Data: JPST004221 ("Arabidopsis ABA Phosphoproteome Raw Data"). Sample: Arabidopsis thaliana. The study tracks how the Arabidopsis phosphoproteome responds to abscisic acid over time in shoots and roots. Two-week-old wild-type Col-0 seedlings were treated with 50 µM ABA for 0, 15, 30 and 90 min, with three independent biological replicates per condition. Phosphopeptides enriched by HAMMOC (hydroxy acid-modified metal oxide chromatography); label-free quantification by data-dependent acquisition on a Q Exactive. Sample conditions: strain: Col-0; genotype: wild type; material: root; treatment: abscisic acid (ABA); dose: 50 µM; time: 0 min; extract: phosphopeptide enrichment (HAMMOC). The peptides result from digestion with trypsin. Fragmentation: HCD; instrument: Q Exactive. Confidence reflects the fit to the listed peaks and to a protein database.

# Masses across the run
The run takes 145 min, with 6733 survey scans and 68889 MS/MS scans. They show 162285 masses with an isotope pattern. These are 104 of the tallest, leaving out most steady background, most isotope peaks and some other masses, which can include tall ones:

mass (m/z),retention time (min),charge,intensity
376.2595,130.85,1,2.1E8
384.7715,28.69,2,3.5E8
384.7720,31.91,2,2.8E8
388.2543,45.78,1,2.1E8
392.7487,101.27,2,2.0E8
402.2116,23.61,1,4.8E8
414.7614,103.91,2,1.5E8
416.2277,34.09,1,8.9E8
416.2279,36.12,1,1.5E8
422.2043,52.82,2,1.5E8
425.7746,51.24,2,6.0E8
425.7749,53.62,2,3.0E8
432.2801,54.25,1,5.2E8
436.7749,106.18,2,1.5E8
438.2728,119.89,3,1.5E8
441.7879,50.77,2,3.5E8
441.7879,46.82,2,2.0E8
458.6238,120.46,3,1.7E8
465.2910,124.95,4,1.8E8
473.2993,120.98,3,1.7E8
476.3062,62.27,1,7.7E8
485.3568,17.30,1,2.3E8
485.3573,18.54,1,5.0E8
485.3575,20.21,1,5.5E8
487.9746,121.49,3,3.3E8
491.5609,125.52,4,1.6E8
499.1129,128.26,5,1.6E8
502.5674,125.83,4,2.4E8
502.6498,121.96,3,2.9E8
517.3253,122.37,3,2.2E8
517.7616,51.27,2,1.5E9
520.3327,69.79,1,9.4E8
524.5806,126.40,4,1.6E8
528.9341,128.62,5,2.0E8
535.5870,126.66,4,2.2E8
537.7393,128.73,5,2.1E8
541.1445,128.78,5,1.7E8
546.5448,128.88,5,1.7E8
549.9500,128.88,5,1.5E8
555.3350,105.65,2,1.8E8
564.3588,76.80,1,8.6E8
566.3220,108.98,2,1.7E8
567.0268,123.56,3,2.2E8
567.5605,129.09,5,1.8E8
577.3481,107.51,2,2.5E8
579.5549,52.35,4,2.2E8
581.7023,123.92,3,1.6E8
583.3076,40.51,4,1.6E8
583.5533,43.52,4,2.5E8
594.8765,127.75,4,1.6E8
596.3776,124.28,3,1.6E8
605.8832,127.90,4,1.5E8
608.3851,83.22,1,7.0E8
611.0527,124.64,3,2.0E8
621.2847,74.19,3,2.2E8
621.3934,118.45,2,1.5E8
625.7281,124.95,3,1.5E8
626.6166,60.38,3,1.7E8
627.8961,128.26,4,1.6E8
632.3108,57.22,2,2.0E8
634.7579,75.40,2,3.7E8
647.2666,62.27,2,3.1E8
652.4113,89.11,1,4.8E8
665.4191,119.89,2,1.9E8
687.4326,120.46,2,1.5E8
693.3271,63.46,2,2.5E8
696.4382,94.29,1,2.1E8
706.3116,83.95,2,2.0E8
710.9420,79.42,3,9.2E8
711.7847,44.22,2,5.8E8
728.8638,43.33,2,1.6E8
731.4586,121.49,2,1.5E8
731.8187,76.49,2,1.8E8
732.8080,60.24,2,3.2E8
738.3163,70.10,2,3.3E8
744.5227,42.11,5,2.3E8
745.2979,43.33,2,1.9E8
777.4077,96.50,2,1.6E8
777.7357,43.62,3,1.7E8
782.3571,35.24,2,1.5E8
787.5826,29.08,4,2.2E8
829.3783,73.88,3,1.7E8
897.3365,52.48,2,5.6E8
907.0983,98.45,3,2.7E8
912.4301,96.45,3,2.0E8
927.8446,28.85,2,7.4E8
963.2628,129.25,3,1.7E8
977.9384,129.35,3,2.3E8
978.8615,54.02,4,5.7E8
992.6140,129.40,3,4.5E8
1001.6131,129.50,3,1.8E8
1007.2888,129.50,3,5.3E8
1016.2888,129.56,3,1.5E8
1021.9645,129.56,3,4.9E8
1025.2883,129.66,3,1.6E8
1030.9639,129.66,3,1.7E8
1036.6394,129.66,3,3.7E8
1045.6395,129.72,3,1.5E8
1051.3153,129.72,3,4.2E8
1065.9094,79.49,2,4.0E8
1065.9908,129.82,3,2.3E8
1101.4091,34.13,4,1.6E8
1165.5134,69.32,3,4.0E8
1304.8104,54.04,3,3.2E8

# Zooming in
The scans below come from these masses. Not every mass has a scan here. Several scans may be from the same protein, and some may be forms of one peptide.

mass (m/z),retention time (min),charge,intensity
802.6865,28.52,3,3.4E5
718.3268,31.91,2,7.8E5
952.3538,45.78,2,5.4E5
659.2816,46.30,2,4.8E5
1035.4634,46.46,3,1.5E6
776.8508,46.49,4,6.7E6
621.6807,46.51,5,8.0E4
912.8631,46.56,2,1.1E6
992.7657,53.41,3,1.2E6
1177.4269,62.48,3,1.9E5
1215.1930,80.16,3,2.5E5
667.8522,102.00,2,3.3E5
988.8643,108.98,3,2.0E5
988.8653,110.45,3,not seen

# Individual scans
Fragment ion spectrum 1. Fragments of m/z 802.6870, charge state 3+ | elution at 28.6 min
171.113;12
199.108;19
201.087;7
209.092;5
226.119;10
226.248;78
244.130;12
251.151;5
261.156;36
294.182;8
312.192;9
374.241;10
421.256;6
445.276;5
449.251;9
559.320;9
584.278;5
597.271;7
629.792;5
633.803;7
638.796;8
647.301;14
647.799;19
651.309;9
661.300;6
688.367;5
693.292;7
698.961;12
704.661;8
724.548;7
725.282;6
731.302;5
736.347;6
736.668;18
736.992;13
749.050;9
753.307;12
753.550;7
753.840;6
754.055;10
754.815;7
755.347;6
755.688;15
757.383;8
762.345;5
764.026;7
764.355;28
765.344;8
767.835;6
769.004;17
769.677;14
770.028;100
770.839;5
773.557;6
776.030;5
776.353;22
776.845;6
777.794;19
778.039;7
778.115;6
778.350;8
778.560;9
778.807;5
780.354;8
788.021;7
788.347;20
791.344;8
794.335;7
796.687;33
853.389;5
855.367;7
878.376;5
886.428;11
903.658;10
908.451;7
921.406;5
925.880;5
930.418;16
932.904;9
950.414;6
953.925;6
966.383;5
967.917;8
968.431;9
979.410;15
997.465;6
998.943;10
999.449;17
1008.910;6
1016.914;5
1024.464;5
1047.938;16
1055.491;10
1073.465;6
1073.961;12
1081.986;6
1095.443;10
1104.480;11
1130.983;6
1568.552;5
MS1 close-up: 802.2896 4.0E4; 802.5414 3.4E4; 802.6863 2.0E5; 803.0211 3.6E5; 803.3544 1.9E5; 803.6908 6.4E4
Candidate: TPLHSDEKQEEQES[+79.9663]ENALNK
Confidence: firm
Other possibilities: none
Protein: Protein CHROMATIN REMODELING 4 (CHR4, F4KBP5)
Peaks accounted for:
770.028: p-H3PO4^3
261.156: y2
796.687: p-H2O^3
776.353: b13^2
647.799: b11^2
199.108: b2
769.004: y19^3
999.449: y17-H3PO4^2 iso1
930.418: y16-H3PO4^2
1047.938: y17^2
979.410: y16^2
698.961: y17^3
1073.961: b18^2 iso1
171.113: a2
244.130: y2-NH3
886.428: y8-H3PO4
1104.480: y18^2
998.943: y17-H3PO4^2
374.241: y3
1095.443: y9-NH3
1055.491: y18-H3PO4^2
312.192: b3
651.309: b6
449.251: b4
559.320: y5
780.354: b7
757.383: y7-H3PO4
294.182: b3-H2O
638.796: b11-H2O^2
967.917: b17-H3PO4^2
855.367: y7
908.451: b8
1073.465: b18^2
421.256: a4
767.835: b13-NH3^2
688.367: y6
878.376: y14^2
966.383: y8-H2O
1024.464: b18-H3PO4^2
1016.914: b17^2
445.276: y4
762.345: b7-H2O
251.151: int LH

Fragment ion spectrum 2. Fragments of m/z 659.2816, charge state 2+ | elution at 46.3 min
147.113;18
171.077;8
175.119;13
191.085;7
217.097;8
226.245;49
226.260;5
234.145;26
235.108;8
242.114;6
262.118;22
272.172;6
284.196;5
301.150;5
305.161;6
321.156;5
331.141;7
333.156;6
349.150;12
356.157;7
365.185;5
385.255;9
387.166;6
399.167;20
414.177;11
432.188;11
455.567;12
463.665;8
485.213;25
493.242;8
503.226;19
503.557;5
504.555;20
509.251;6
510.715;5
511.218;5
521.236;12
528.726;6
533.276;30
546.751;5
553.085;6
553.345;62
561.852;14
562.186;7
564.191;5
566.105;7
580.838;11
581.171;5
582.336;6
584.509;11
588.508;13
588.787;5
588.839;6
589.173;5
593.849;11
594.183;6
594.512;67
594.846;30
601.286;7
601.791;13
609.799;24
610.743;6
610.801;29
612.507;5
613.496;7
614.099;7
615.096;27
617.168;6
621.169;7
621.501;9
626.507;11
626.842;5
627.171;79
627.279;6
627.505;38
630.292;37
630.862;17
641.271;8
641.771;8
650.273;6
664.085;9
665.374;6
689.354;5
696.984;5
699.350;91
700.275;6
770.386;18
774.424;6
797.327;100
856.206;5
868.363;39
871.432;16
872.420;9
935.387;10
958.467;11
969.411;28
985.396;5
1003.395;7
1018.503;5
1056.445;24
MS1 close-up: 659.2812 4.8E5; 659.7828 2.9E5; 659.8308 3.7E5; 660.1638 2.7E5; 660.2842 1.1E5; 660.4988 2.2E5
Candidate: GGFSTAPS[+79.9663]PAMSK
Confidence: firm
Other possibilities: none
Protein: Protein NPGR2 (NPGR2, Q66GN3)
Peaks accounted for:
797.327: y7
699.350: y7-H3PO4
868.363: y8
533.276: y5
969.411: y9
234.145: y2
485.213: y9^2
1056.445: y10
262.118: b3
399.167: y7^2
503.226: b6-H2O
770.386: y8-H3PO4
147.113: y1
871.432: y9-H3PO4
349.150: b4
521.236: b6
432.188: b5-H2O
958.467: y10-H3PO4
493.242: a6
331.141: b4-H2O
700.275: y6
650.273: p-H2O^2
528.726: y10^2
365.185: y3
321.156: a4
564.191: int PS[+79.9663]PAM

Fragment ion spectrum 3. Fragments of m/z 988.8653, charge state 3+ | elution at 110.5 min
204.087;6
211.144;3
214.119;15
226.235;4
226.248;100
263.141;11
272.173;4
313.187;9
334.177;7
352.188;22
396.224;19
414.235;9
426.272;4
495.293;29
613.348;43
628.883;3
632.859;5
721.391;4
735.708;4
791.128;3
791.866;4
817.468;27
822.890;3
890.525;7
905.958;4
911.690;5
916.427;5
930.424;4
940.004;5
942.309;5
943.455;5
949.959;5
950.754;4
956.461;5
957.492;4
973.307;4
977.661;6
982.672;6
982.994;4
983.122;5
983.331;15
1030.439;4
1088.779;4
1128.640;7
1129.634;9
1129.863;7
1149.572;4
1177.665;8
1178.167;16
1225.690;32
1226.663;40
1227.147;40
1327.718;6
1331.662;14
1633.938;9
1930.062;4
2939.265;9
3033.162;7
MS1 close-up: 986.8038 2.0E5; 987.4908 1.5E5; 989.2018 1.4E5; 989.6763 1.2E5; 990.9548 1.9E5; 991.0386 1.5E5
Candidate: NVVTVPTVKS[+79.9663]PEPPTLPPTVSAIAQSVR
Confidence: good
Other possibilities: none
Protein: Protein CHROMATIN REMODELING 4 (CHR4, F4KBP5)
Peaks accounted for:
613.348: y12^2
1225.690: y12
495.293: b5-H2O
817.468: y16^2
396.224: b4-H2O
1178.167: y23-H3PO4^2 iso1
214.119: b2
1331.662: b12
414.235: b4
1633.938: y16
313.187: b3
1129.634: y11 iso1
1177.665: y23-H3PO4^2
1128.640: y11
426.272: int PTVK

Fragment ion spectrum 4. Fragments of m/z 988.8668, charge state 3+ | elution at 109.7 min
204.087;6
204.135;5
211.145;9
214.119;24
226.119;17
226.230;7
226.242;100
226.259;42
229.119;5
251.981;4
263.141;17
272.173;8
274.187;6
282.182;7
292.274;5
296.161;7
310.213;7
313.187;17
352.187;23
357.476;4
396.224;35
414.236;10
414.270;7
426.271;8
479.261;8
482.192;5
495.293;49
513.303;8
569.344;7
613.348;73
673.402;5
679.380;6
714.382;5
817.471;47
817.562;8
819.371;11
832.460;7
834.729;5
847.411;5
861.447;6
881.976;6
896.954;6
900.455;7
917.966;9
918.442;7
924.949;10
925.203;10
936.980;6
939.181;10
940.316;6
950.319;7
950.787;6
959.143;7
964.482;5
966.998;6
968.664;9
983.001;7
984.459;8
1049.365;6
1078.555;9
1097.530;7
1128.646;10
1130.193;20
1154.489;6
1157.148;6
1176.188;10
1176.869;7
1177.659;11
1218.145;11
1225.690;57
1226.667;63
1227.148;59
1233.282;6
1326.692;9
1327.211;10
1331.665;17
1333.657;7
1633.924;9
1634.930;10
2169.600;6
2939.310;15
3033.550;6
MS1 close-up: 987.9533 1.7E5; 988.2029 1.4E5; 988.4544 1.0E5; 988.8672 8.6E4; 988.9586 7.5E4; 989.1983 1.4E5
Same precursor as scan 3. The peaks in common include that scan's b3, b4, b12, y11, y12, y12^2, y16 and y16^2.
Candidate: NVVTVPTVKS[+79.9663]PEPPTLPPTVSAIAQSVR
Confidence: good
Other possibilities: NVVTVPT[+79.9663]VKSPEPPTLPPTVSAIAQSVR (speculative)
Protein: Protein CHROMATIN REMODELING 4 (CHR4, F4KBP5)
Peaks accounted for under the best match:
613.348: y12^2
1225.690: y12
495.293: b5-H2O
817.471: y16^2
396.224: b4-H2O
214.119: b2
1331.665: b12
313.187: b3
1177.659: y23-H3PO4^2
1218.145: y23-NH3^2
414.236: b4
1634.930: y16 iso1
1128.646: y11
1326.692: y25^2
1633.924: y16
211.145: int LP
513.303: b5
426.271: int PTVK
296.161: b3-NH3
861.447: b16-H2O^2
881.976: y17^2
274.187: y2
673.402: y6

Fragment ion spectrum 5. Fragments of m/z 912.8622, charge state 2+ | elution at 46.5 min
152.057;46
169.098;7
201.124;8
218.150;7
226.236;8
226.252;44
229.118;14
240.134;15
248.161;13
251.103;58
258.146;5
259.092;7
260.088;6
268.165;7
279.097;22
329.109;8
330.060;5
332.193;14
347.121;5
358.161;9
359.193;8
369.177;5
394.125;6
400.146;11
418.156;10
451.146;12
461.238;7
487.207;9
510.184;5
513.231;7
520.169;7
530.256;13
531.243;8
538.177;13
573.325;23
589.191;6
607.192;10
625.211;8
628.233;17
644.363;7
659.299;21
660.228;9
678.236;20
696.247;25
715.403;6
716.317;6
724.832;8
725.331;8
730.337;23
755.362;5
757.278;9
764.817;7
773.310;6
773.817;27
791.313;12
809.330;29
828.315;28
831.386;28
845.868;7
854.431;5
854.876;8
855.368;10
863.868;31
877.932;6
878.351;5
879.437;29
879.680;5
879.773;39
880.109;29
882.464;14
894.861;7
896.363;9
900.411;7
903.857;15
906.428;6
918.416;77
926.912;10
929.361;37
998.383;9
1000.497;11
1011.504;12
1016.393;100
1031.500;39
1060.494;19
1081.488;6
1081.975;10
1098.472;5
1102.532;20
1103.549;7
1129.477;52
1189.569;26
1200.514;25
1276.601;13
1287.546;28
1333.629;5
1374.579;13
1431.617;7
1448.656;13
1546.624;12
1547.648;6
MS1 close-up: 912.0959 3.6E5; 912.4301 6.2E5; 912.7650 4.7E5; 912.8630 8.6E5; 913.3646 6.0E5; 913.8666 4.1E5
Candidate: DYN[+0.9840]GSSALSTAES[+79.9663]ENAK
Confidence: good
Other possibilities: none
Protein: Protein NPGR2 (NPGR2, Q66GN3)
Peaks accounted for:
1016.393: y9
918.416: y9-H3PO4
251.103: a2
1129.477: y10
1031.500: y10-H3PO4
929.361: y8
863.868: p-H3PO4^2
809.330: b8
1287.546: y12
831.386: y8-H3PO4
828.315: y7
773.817: y15^2
1189.569: y12-H3PO4
696.247: b7
1200.514: y11
730.337: y7-H3PO4
279.097: b2
659.299: y6-H3PO4
678.236: b7-H2O
1102.532: y11-H3PO4
628.233: y5
903.857: p-H2O^2
332.193: y3
1448.656: y15-H3PO4
538.177: b5
1276.601: y13-H3PO4
1374.579: y13
530.256: y5-H3PO4
791.313: b8-H2O
451.146: b4
1546.624: y15
998.383: y9-H2O
896.363: b9
757.278: y6
725.331: y15-H3PO4^2 iso1
201.124: y2-NH3
359.193: int SSAL
724.832: y15-H3PO4^2
625.211: b6
764.817: y15-H2O^2
461.238: y4
520.169: b5-H2O
218.150: y2
394.125: b3
260.088: int N[+0.9840]GS
1333.629: y14-H3PO4
510.184: a5
878.351: b9-H2O
347.121: int N[+0.9840]GSS

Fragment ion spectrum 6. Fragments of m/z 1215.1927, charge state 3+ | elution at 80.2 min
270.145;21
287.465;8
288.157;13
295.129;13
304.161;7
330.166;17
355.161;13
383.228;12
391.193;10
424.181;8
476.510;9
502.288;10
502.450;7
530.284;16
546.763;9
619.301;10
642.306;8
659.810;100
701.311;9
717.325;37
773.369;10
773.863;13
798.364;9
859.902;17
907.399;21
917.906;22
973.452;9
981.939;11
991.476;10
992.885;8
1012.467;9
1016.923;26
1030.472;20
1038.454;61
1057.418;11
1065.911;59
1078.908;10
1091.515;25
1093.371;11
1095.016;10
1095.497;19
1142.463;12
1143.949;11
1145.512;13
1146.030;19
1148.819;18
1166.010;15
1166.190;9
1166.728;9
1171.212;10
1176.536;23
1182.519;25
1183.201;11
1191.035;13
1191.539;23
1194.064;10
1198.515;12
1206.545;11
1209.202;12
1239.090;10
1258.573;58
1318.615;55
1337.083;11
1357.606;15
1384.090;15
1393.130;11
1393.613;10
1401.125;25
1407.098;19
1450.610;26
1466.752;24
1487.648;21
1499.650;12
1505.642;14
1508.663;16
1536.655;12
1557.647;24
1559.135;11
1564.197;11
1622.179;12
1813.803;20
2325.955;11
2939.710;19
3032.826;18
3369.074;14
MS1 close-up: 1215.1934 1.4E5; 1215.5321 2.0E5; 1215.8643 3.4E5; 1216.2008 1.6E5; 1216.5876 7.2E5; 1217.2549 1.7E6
Candidate: SISLESQS[+79.9663]SEPETINQDGDLDPETDEKVESER
Confidence: tentative
Other possibilities: SISLESQSS[+79.9663]EPETINQDGDLDPETDEKVESER (tentative)
Protein: Protein CHROMATIN REMODELING 4 (CHR4, F4KBP5)
Peaks accounted for under the best match:
659.810: y11^2
1038.454: y18^2
1258.573: y22^2
1318.615: y11
717.325: y12^2
1401.125: y25-H3PO4^2
1182.519: p-H3PO4^3
1557.647: y27^2
270.145: b3-H2O
1030.472: b10-H3PO4
330.166: int SLE
859.902: y15^2
1508.663: y27-H3PO4^2
530.284: b5
1357.606: b13-H3PO4
1505.642: y26-NH3^2
288.157: b3
1145.512: y20^2
773.863: y13^2
1209.202: p-H2O^3
1622.179: y28^2
383.228: b4-H2O
2325.955: b21
991.476: y8
502.288: a5
619.301: y5
1095.016: y19^2
391.193: y3
546.763: y9^2
973.452: y8-H2O
304.161: y2

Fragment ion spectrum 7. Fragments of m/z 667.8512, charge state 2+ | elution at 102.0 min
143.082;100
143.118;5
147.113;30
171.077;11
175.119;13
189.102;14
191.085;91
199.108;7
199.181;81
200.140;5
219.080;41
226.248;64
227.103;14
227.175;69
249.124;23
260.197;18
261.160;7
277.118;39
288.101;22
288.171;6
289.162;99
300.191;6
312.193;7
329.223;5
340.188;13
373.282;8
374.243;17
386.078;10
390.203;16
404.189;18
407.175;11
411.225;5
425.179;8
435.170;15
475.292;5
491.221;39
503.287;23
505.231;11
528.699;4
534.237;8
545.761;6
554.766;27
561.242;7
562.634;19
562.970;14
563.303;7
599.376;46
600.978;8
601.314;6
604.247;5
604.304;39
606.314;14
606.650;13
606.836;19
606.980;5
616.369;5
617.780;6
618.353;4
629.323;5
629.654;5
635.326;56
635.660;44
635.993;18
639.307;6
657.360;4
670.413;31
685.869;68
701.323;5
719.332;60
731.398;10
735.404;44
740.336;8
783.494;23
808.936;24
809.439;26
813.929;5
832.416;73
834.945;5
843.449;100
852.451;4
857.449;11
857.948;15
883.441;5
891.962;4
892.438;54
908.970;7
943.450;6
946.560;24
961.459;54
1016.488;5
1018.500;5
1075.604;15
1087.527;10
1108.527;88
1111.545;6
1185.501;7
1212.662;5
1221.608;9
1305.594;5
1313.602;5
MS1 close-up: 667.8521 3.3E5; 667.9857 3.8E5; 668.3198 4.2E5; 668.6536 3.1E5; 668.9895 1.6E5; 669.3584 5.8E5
Candidate: LPS[+79.9663]ILDILDQK
Confidence: tentative
Other possibilities: none
Protein: Protein CHROMATIN REMODELING 4 (CHR4, F4KBP5), if the peptide is right
Peaks accounted for:
832.416: b7
719.332: b6
491.221: b4
604.304: b5
147.113: y1
503.287: y4
390.203: y3
731.398: y6
1221.608: y10
616.369: y5
701.323: b6-H2O

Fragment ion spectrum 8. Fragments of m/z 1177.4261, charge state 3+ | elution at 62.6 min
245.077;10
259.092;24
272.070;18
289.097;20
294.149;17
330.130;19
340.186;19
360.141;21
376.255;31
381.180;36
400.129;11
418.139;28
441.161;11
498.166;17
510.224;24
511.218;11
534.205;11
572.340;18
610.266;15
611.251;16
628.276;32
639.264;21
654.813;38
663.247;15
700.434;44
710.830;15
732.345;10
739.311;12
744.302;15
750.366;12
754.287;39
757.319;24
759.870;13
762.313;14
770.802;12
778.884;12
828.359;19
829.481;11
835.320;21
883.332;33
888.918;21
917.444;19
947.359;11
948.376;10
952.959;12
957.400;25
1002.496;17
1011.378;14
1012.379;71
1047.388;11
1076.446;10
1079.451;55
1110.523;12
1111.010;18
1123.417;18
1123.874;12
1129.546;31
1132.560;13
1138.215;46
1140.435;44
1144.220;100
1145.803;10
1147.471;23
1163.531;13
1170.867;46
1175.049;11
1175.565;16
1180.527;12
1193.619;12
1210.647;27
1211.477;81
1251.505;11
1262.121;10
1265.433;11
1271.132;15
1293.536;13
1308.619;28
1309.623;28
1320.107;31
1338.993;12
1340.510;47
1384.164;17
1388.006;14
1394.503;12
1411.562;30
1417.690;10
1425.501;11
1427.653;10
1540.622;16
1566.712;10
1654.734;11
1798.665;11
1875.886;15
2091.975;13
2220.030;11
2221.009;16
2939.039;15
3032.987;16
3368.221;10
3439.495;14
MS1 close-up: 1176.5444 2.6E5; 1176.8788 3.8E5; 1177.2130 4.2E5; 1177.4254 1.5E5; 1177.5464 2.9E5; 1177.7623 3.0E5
Candidate: QC[+57.0215]EPIEAES[+79.9663]QNT[+79.9663]NAEEEAEAQEEDEESM[+15.9949]K
Confidence: firm
Other possibilities: none
Protein: Protein CHROMATIN REMODELING 4 (CHR4, F4KBP5)
Peaks accounted for:
1211.477: y10
1012.379: y8
1340.510: y11
1140.435: y9
754.287: y6
381.180: y3
883.332: y7
628.276: b5
1411.562: y12
418.139: b3
957.400: b8
510.224: y4
757.319: b6
1147.471: y10-CH4SO
639.264: y5
835.320: y14^2
289.097: b2
330.130: int EAE
340.186: int EPI
828.359: b7
1123.417: y9-NH3
272.070: b2-NH3
294.149: y2
498.166: b4-NH3
611.251: b5-NH3
610.266: b5-H2O
770.802: y13^2
739.311: b6-H2O
1798.665: y15
400.129: b3-H2O
948.376: y8-CH4SO
1076.446: y9-CH4SO

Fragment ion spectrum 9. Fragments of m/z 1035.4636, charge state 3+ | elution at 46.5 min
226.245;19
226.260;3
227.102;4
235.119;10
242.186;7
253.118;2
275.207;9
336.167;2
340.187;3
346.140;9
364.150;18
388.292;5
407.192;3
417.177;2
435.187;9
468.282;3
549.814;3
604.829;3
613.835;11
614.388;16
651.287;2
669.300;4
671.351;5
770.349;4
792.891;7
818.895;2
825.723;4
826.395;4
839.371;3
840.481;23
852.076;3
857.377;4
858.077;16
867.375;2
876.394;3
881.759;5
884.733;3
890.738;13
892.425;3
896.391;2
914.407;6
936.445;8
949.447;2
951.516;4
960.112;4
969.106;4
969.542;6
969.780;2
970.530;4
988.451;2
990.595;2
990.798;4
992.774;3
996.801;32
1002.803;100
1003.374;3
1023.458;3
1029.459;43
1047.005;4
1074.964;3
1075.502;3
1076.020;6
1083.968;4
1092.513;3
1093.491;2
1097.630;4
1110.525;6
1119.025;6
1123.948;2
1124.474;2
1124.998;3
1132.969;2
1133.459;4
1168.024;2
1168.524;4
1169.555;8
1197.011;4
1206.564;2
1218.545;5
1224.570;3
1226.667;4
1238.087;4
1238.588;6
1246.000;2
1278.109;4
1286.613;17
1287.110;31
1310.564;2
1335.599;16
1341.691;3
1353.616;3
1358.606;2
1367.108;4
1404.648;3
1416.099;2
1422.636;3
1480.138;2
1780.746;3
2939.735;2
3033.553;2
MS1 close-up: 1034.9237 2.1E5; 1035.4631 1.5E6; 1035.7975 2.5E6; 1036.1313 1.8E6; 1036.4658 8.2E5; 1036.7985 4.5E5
Candidate: EAYAPHTSGPVNES[+79.9663]GGEDEKEPEPELKK
Confidence: firm
Other possibilities: none
Protein: Protein CHROMATIN REMODELING 4 (CHR4, F4KBP5)
Peaks accounted for:
1002.803: p-H3PO4^3
1029.459: p-H2O^3
1287.110: y24-H3PO4^2 iso1
840.481: y7
364.150: b3
1286.613: y24-H3PO4^2
614.388: y5
1335.599: y24^2
613.835: y10^2
235.119: int PH
346.140: b3-H2O
435.187: b4
275.207: y2
1169.555: y22-H3PO4^2
792.891: y14^2
242.186: int LK
1238.588: y23-H3PO4^2 iso1
914.407: b9
969.542: y8
1119.025: y21-H3PO4^2
1110.525: b11
671.351: y11^2
1218.545: y22^2
388.292: y3
1083.968: b21-H3PO4^2
669.300: b6
770.349: b7
857.377: b8
227.102: int EP
1097.630: y9
1168.524: y21^2 iso1
951.516: y8-H2O
1197.011: b23-H3PO4^2
1047.005: y19-H3PO4^2
1226.667: y10
1238.087: y23-H3PO4^2
468.282: int PELK
1780.746: b18-H3PO4
1075.502: y20-H3PO4^2
1422.636: b14-H3PO4
1353.616: b13
340.187: int PEL
876.394: y15^2
839.371: b8-H2O
604.829: y10-H2O^2
407.192: a4
1224.570: b12
1341.691: y11
1092.513: b11-H2O
867.375: y15-H2O^2
1123.948: b21-H2O^2
336.167: int PHT
1132.969: b21^2
896.391: b9-H2O
417.177: b4-H2O
1246.000: b23^2
1206.564: b12-H2O
651.287: b6-H2O
1168.024: y21^2

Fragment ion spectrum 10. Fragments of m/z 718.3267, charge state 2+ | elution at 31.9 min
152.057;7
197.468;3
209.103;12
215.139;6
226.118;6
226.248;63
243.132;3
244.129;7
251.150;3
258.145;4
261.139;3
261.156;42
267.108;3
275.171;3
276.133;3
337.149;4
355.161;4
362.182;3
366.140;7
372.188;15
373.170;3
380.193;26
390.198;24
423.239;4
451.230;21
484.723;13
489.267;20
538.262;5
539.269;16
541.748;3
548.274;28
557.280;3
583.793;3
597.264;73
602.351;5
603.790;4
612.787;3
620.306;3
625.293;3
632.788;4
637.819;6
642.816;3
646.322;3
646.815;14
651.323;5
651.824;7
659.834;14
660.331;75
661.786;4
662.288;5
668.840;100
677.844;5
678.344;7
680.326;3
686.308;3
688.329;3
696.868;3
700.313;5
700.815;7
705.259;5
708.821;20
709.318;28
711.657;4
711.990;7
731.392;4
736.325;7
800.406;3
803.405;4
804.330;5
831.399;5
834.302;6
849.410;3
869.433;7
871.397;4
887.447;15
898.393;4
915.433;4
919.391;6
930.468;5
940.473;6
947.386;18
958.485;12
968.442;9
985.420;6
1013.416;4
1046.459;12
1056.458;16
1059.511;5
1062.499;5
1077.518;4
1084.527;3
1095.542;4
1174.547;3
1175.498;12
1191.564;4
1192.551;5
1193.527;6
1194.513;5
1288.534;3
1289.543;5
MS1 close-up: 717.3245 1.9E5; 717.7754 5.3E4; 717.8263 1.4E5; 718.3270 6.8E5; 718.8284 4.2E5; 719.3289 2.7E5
Candidate: LEHASS[+79.9663]EIVENK
Confidence: firm
Other possibilities: none
Protein: Protein CHROMATIN REMODELING 4 (CHR4, F4KBP5)
Peaks accounted for:
597.264: y10^2
261.156: y2
709.318: p-H2O^2
548.274: y10-H3PO4^2
380.193: b3
390.198: y3
451.230: b4
489.267: y4
947.386: b8
539.269: b10-H3PO4^2
1056.458: y9
372.188: y3-H2O
887.447: y8-H3PO4
209.103: int HA
1175.498: b10
1046.459: b9
958.485: y9-H3PO4
736.325: b7-H3PO4
244.129: y2-NH3
985.420: y8
834.302: b7
215.139: a2
1193.527: y10
919.391: a8
538.262: b5
602.351: y5
1289.543: b11
705.259: b6
662.288: y11^2 iso1
423.239: a4
1077.518: b10-H3PO4
731.392: y6
1095.542: y10-H3PO4
1191.564: b11-H3PO4
661.786: y11^2
898.393: y7
243.132: b2
362.182: b3-H2O
267.108: int EH
849.410: b8-H3PO4
373.170: y3-NH3

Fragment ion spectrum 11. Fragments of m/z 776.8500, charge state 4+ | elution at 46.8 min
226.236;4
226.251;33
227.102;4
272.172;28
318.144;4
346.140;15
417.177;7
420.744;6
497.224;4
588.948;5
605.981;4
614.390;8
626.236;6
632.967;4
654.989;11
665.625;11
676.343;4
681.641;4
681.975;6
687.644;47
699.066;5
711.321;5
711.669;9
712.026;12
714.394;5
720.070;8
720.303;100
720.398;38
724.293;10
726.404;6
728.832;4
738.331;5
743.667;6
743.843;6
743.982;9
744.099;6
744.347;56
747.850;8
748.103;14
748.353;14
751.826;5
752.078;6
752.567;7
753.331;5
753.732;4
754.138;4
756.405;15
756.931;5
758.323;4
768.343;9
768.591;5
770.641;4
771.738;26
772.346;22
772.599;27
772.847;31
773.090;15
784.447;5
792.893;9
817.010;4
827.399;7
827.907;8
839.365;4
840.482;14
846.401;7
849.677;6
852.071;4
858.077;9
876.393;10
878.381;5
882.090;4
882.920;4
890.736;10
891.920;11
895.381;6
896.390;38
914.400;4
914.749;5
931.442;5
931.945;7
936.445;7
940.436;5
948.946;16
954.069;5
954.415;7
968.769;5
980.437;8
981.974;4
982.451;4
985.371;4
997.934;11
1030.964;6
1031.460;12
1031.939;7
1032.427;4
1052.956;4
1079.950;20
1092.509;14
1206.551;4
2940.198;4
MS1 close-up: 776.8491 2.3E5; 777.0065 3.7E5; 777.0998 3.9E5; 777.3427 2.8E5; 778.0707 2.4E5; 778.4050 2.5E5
The same neutral mass as scan 9, at another charge and at about the same time. The peaks in common include scan 9's b9, y5, y7, y14^2 and y15^2.
Candidate: EAYAPHTSGPVNES[+79.9663]GGEDEKEPEPELKK
Confidence: good
Other possibilities: none
Protein: Protein CHROMATIN REMODELING 4 (CHR4, F4KBP5)
Peaks accounted for:
896.390: b9-H2O
772.847: p-NH3^4 iso1
772.599: p-NH3^4
772.346: p-H2O^4
948.946: y17-H3PO4^2
346.140: b3-H2O
1092.509: b11-H2O
840.482: y7
997.934: y17^2
665.625: y17^3
891.920: y16-H3PO4^2
890.736: y24^3
876.393: y15^2
792.893: y14^2
614.390: y5
827.907: y15-H3PO4^2 iso1
417.177: b4-H2O
827.399: y15-H3PO4^2
726.404: y6-NH3
420.744: y7^2
968.769: y26^3
1206.551: b12-H2O
839.365: b8-H2O
497.224: b10-H2O^2
914.400: b9

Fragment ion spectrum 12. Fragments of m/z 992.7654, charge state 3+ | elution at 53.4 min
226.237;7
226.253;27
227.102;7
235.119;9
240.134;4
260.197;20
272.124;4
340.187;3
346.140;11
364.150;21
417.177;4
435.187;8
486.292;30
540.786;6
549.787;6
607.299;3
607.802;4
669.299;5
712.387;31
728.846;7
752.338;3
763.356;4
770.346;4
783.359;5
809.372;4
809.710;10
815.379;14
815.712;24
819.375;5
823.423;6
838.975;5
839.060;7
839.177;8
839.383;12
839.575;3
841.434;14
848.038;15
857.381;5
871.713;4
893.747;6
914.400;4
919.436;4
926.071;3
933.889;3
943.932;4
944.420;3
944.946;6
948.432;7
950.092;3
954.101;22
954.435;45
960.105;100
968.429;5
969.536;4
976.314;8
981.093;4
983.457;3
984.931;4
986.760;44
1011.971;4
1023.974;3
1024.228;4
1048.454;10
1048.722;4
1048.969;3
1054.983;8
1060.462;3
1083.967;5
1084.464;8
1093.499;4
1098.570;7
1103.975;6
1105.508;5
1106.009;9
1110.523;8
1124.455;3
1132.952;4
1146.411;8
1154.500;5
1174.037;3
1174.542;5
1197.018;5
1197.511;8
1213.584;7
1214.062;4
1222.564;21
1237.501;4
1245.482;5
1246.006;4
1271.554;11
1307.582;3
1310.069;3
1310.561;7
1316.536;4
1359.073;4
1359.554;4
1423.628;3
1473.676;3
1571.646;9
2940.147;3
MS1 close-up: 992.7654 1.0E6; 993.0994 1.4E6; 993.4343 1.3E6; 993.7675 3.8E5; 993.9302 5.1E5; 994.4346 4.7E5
Compared with scan 9, this peptide measures about 128.09 Da lighter. Shared peaks include that scan's b4, b6, b7, b8, b9, b11, b21^2 and b23^2. Moved by the same mass: that scan's y3 to 260.197 (y2 here), y5 to 486.292 (y4 here), y7 to 712.387 (y6 here), y8 to 841.434 (y7 here), y9 to 969.536 (y8 here).
Candidate: EAYAPHTSGPVNES[+79.9663]GGEDEKEPEPELK
Confidence: firm
Other possibilities: none
Protein: Protein CHROMATIN REMODELING 4 (CHR4, F4KBP5)
Peaks accounted for:
960.105: p-H3PO4^3
986.760: p-H2O^3
712.387: y6
486.292: y4
364.150: b3
1222.564: y23-H3PO4^2
260.197: y2
841.434: y7
346.140: b3-H2O
1271.554: y23^2
235.119: int PH
1106.009: y21-H3PO4^2 iso1
435.187: b4
1110.523: b11
1054.983: y20-H3PO4^2
1197.511: b23-H3PO4^2 iso1
1084.464: b21-H3PO4^2 iso1
227.102: int EP
1310.561: b25-H3PO4^2 iso1
1098.570: y9
728.846: y13^2
1213.584: y10
549.787: y9^2
1103.975: y20^2
823.423: y7-H2O
540.786: y9-H2O^2
1174.542: y22-H3PO4^2 iso1
669.299: b6
1105.508: y21-H3PO4^2
1154.500: y21^2
1197.018: b23-H3PO4^2
857.381: b8
1083.967: b21-H3PO4^2
1132.952: b21^2
871.713: y24^3
914.400: b9
969.536: y8
770.346: b7
763.356: y14-H3PO4^2
417.177: b4-H2O
1246.006: b23^2
1237.501: b23-NH3^2
607.802: y10^2 iso1
340.187: int PEL
933.889: y16^2
607.299: y10^2
1060.462: y19^2
1124.455: b21-NH3^2
1310.069: b25-H3PO4^2
926.071: y25^3
1174.037: y22-H3PO4^2
752.338: b7-H2O

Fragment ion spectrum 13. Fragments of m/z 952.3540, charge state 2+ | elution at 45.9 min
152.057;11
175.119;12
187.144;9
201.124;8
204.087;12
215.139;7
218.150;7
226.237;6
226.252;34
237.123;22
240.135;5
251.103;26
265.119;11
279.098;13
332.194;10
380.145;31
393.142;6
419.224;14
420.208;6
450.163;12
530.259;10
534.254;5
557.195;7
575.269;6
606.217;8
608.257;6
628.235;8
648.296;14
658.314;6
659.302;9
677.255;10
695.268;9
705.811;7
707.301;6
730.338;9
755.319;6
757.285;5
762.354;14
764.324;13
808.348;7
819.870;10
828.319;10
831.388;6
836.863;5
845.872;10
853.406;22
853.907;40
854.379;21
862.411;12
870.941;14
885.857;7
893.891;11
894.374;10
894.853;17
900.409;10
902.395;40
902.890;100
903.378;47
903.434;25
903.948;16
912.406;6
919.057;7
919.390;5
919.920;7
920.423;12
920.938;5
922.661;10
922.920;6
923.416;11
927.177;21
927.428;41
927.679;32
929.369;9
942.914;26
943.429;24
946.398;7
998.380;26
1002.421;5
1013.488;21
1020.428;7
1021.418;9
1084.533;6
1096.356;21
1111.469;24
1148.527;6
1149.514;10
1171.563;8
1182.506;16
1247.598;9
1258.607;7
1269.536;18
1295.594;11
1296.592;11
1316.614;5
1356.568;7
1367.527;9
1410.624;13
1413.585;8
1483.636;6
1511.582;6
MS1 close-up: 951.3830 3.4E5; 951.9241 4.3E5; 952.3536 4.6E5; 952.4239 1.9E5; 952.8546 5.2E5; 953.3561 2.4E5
Compared with scan 5, this peptide measures about 78.98 Da heavier. Recurring here: scan 5's b2, y2, y3, y5, y6, y7 and y8.
Candidate: DYNGSSALS[+79.9663]TAES[+79.9663]ENAK
Confidence: firm
Other possibilities: none
Protein: Protein NPGR2 (NPGR2, Q66GN3)
Peaks accounted for:
903.378: p-H3PO4^2
998.380: y9-H3PO4
251.103: a2
1111.469: y10-H3PO4
1096.356: y9
1269.536: y12-H3PO4
894.853: y16^2
1182.506: y11-H3PO4
764.324: y15-H3PO4^2
279.098: b2
450.163: b4
828.319: y7
332.194: y3
530.259: y5-H3PO4
677.255: b7-H2O
659.302: y6-H3PO4
695.268: b7
929.369: y8
730.338: y7-H3PO4
1367.527: y12
1413.585: y14-H3PO4
201.124: y2-NH3
628.235: y5
606.217: b6-H2O
218.150: y2
808.348: b8
1356.568: y13-H3PO4
1511.582: y14
707.301: y14-H3PO4^2
393.142: b3
831.388: y8-H3PO4
757.285: y6

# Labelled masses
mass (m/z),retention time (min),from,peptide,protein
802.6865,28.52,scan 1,TPLHSDEKQEEQES[+79.9663]ENALNK,CHR4
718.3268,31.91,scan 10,LEHASS[+79.9663]EIVENK,CHR4
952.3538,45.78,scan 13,DYNGSSALS[+79.9663]TAES[+79.9663]ENAK,NPGR2
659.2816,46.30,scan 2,GGFSTAPS[+79.9663]PAMSK,NPGR2
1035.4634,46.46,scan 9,EAYAPHTSGPVNES[+79.9663]GGEDEKEPEPELKK,CHR4
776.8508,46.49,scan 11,EAYAPHTSGPVNES[+79.9663]GGEDEKEPEPELKK,CHR4
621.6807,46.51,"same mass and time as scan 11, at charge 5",EAYAPHTSGPVNES[+79.9663]GGEDEKEPEPELKK,CHR4
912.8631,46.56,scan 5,DYN[+0.9840]GSSALSTAES[+79.9663]ENAK,NPGR2
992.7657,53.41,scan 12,EAYAPHTSGPVNES[+79.9663]GGEDEKEPEPELK,CHR4
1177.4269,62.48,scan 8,QC[+57.0215]EPIEAES[+79.9663]QNT[+79.9663]NAEEEAEAQEEDEESM[+15.9949]K,CHR4
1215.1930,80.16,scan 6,SISLESQS[+79.9663]SEPETINQDGDLDPETDEKVESER (site uncertain),CHR4
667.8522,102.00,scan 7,LPS[+79.9663]ILDILDQK (uncertain),"CHR4, if the peptide is right"
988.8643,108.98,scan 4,NVVTVPTVKS[+79.9663]PEPPTLPPTVSAIAQSVR (site uncertain),CHR4
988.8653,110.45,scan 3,NVVTVPTVKS[+79.9663]PEPPTLPPTVSAIAQSVR,CHR4

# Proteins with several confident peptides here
- Scans 1, 3, 4, 6, 8, 9, 10, 11 and 12: 7 peptides of Protein CHROMATIN REMODELING 4 (CHR4, F4KBP5). These scans cover residues 265-276, 1341-1368, 1969-1996 and 2133-2213 of its 2223 residues. Scan 7 may belong here too.
- Scans 2, 5 and 13: 2 peptides of Protein NPGR2 (NPGR2, Q66GN3). These scans cover residues 51-67 and 143-155 of its 739 residues.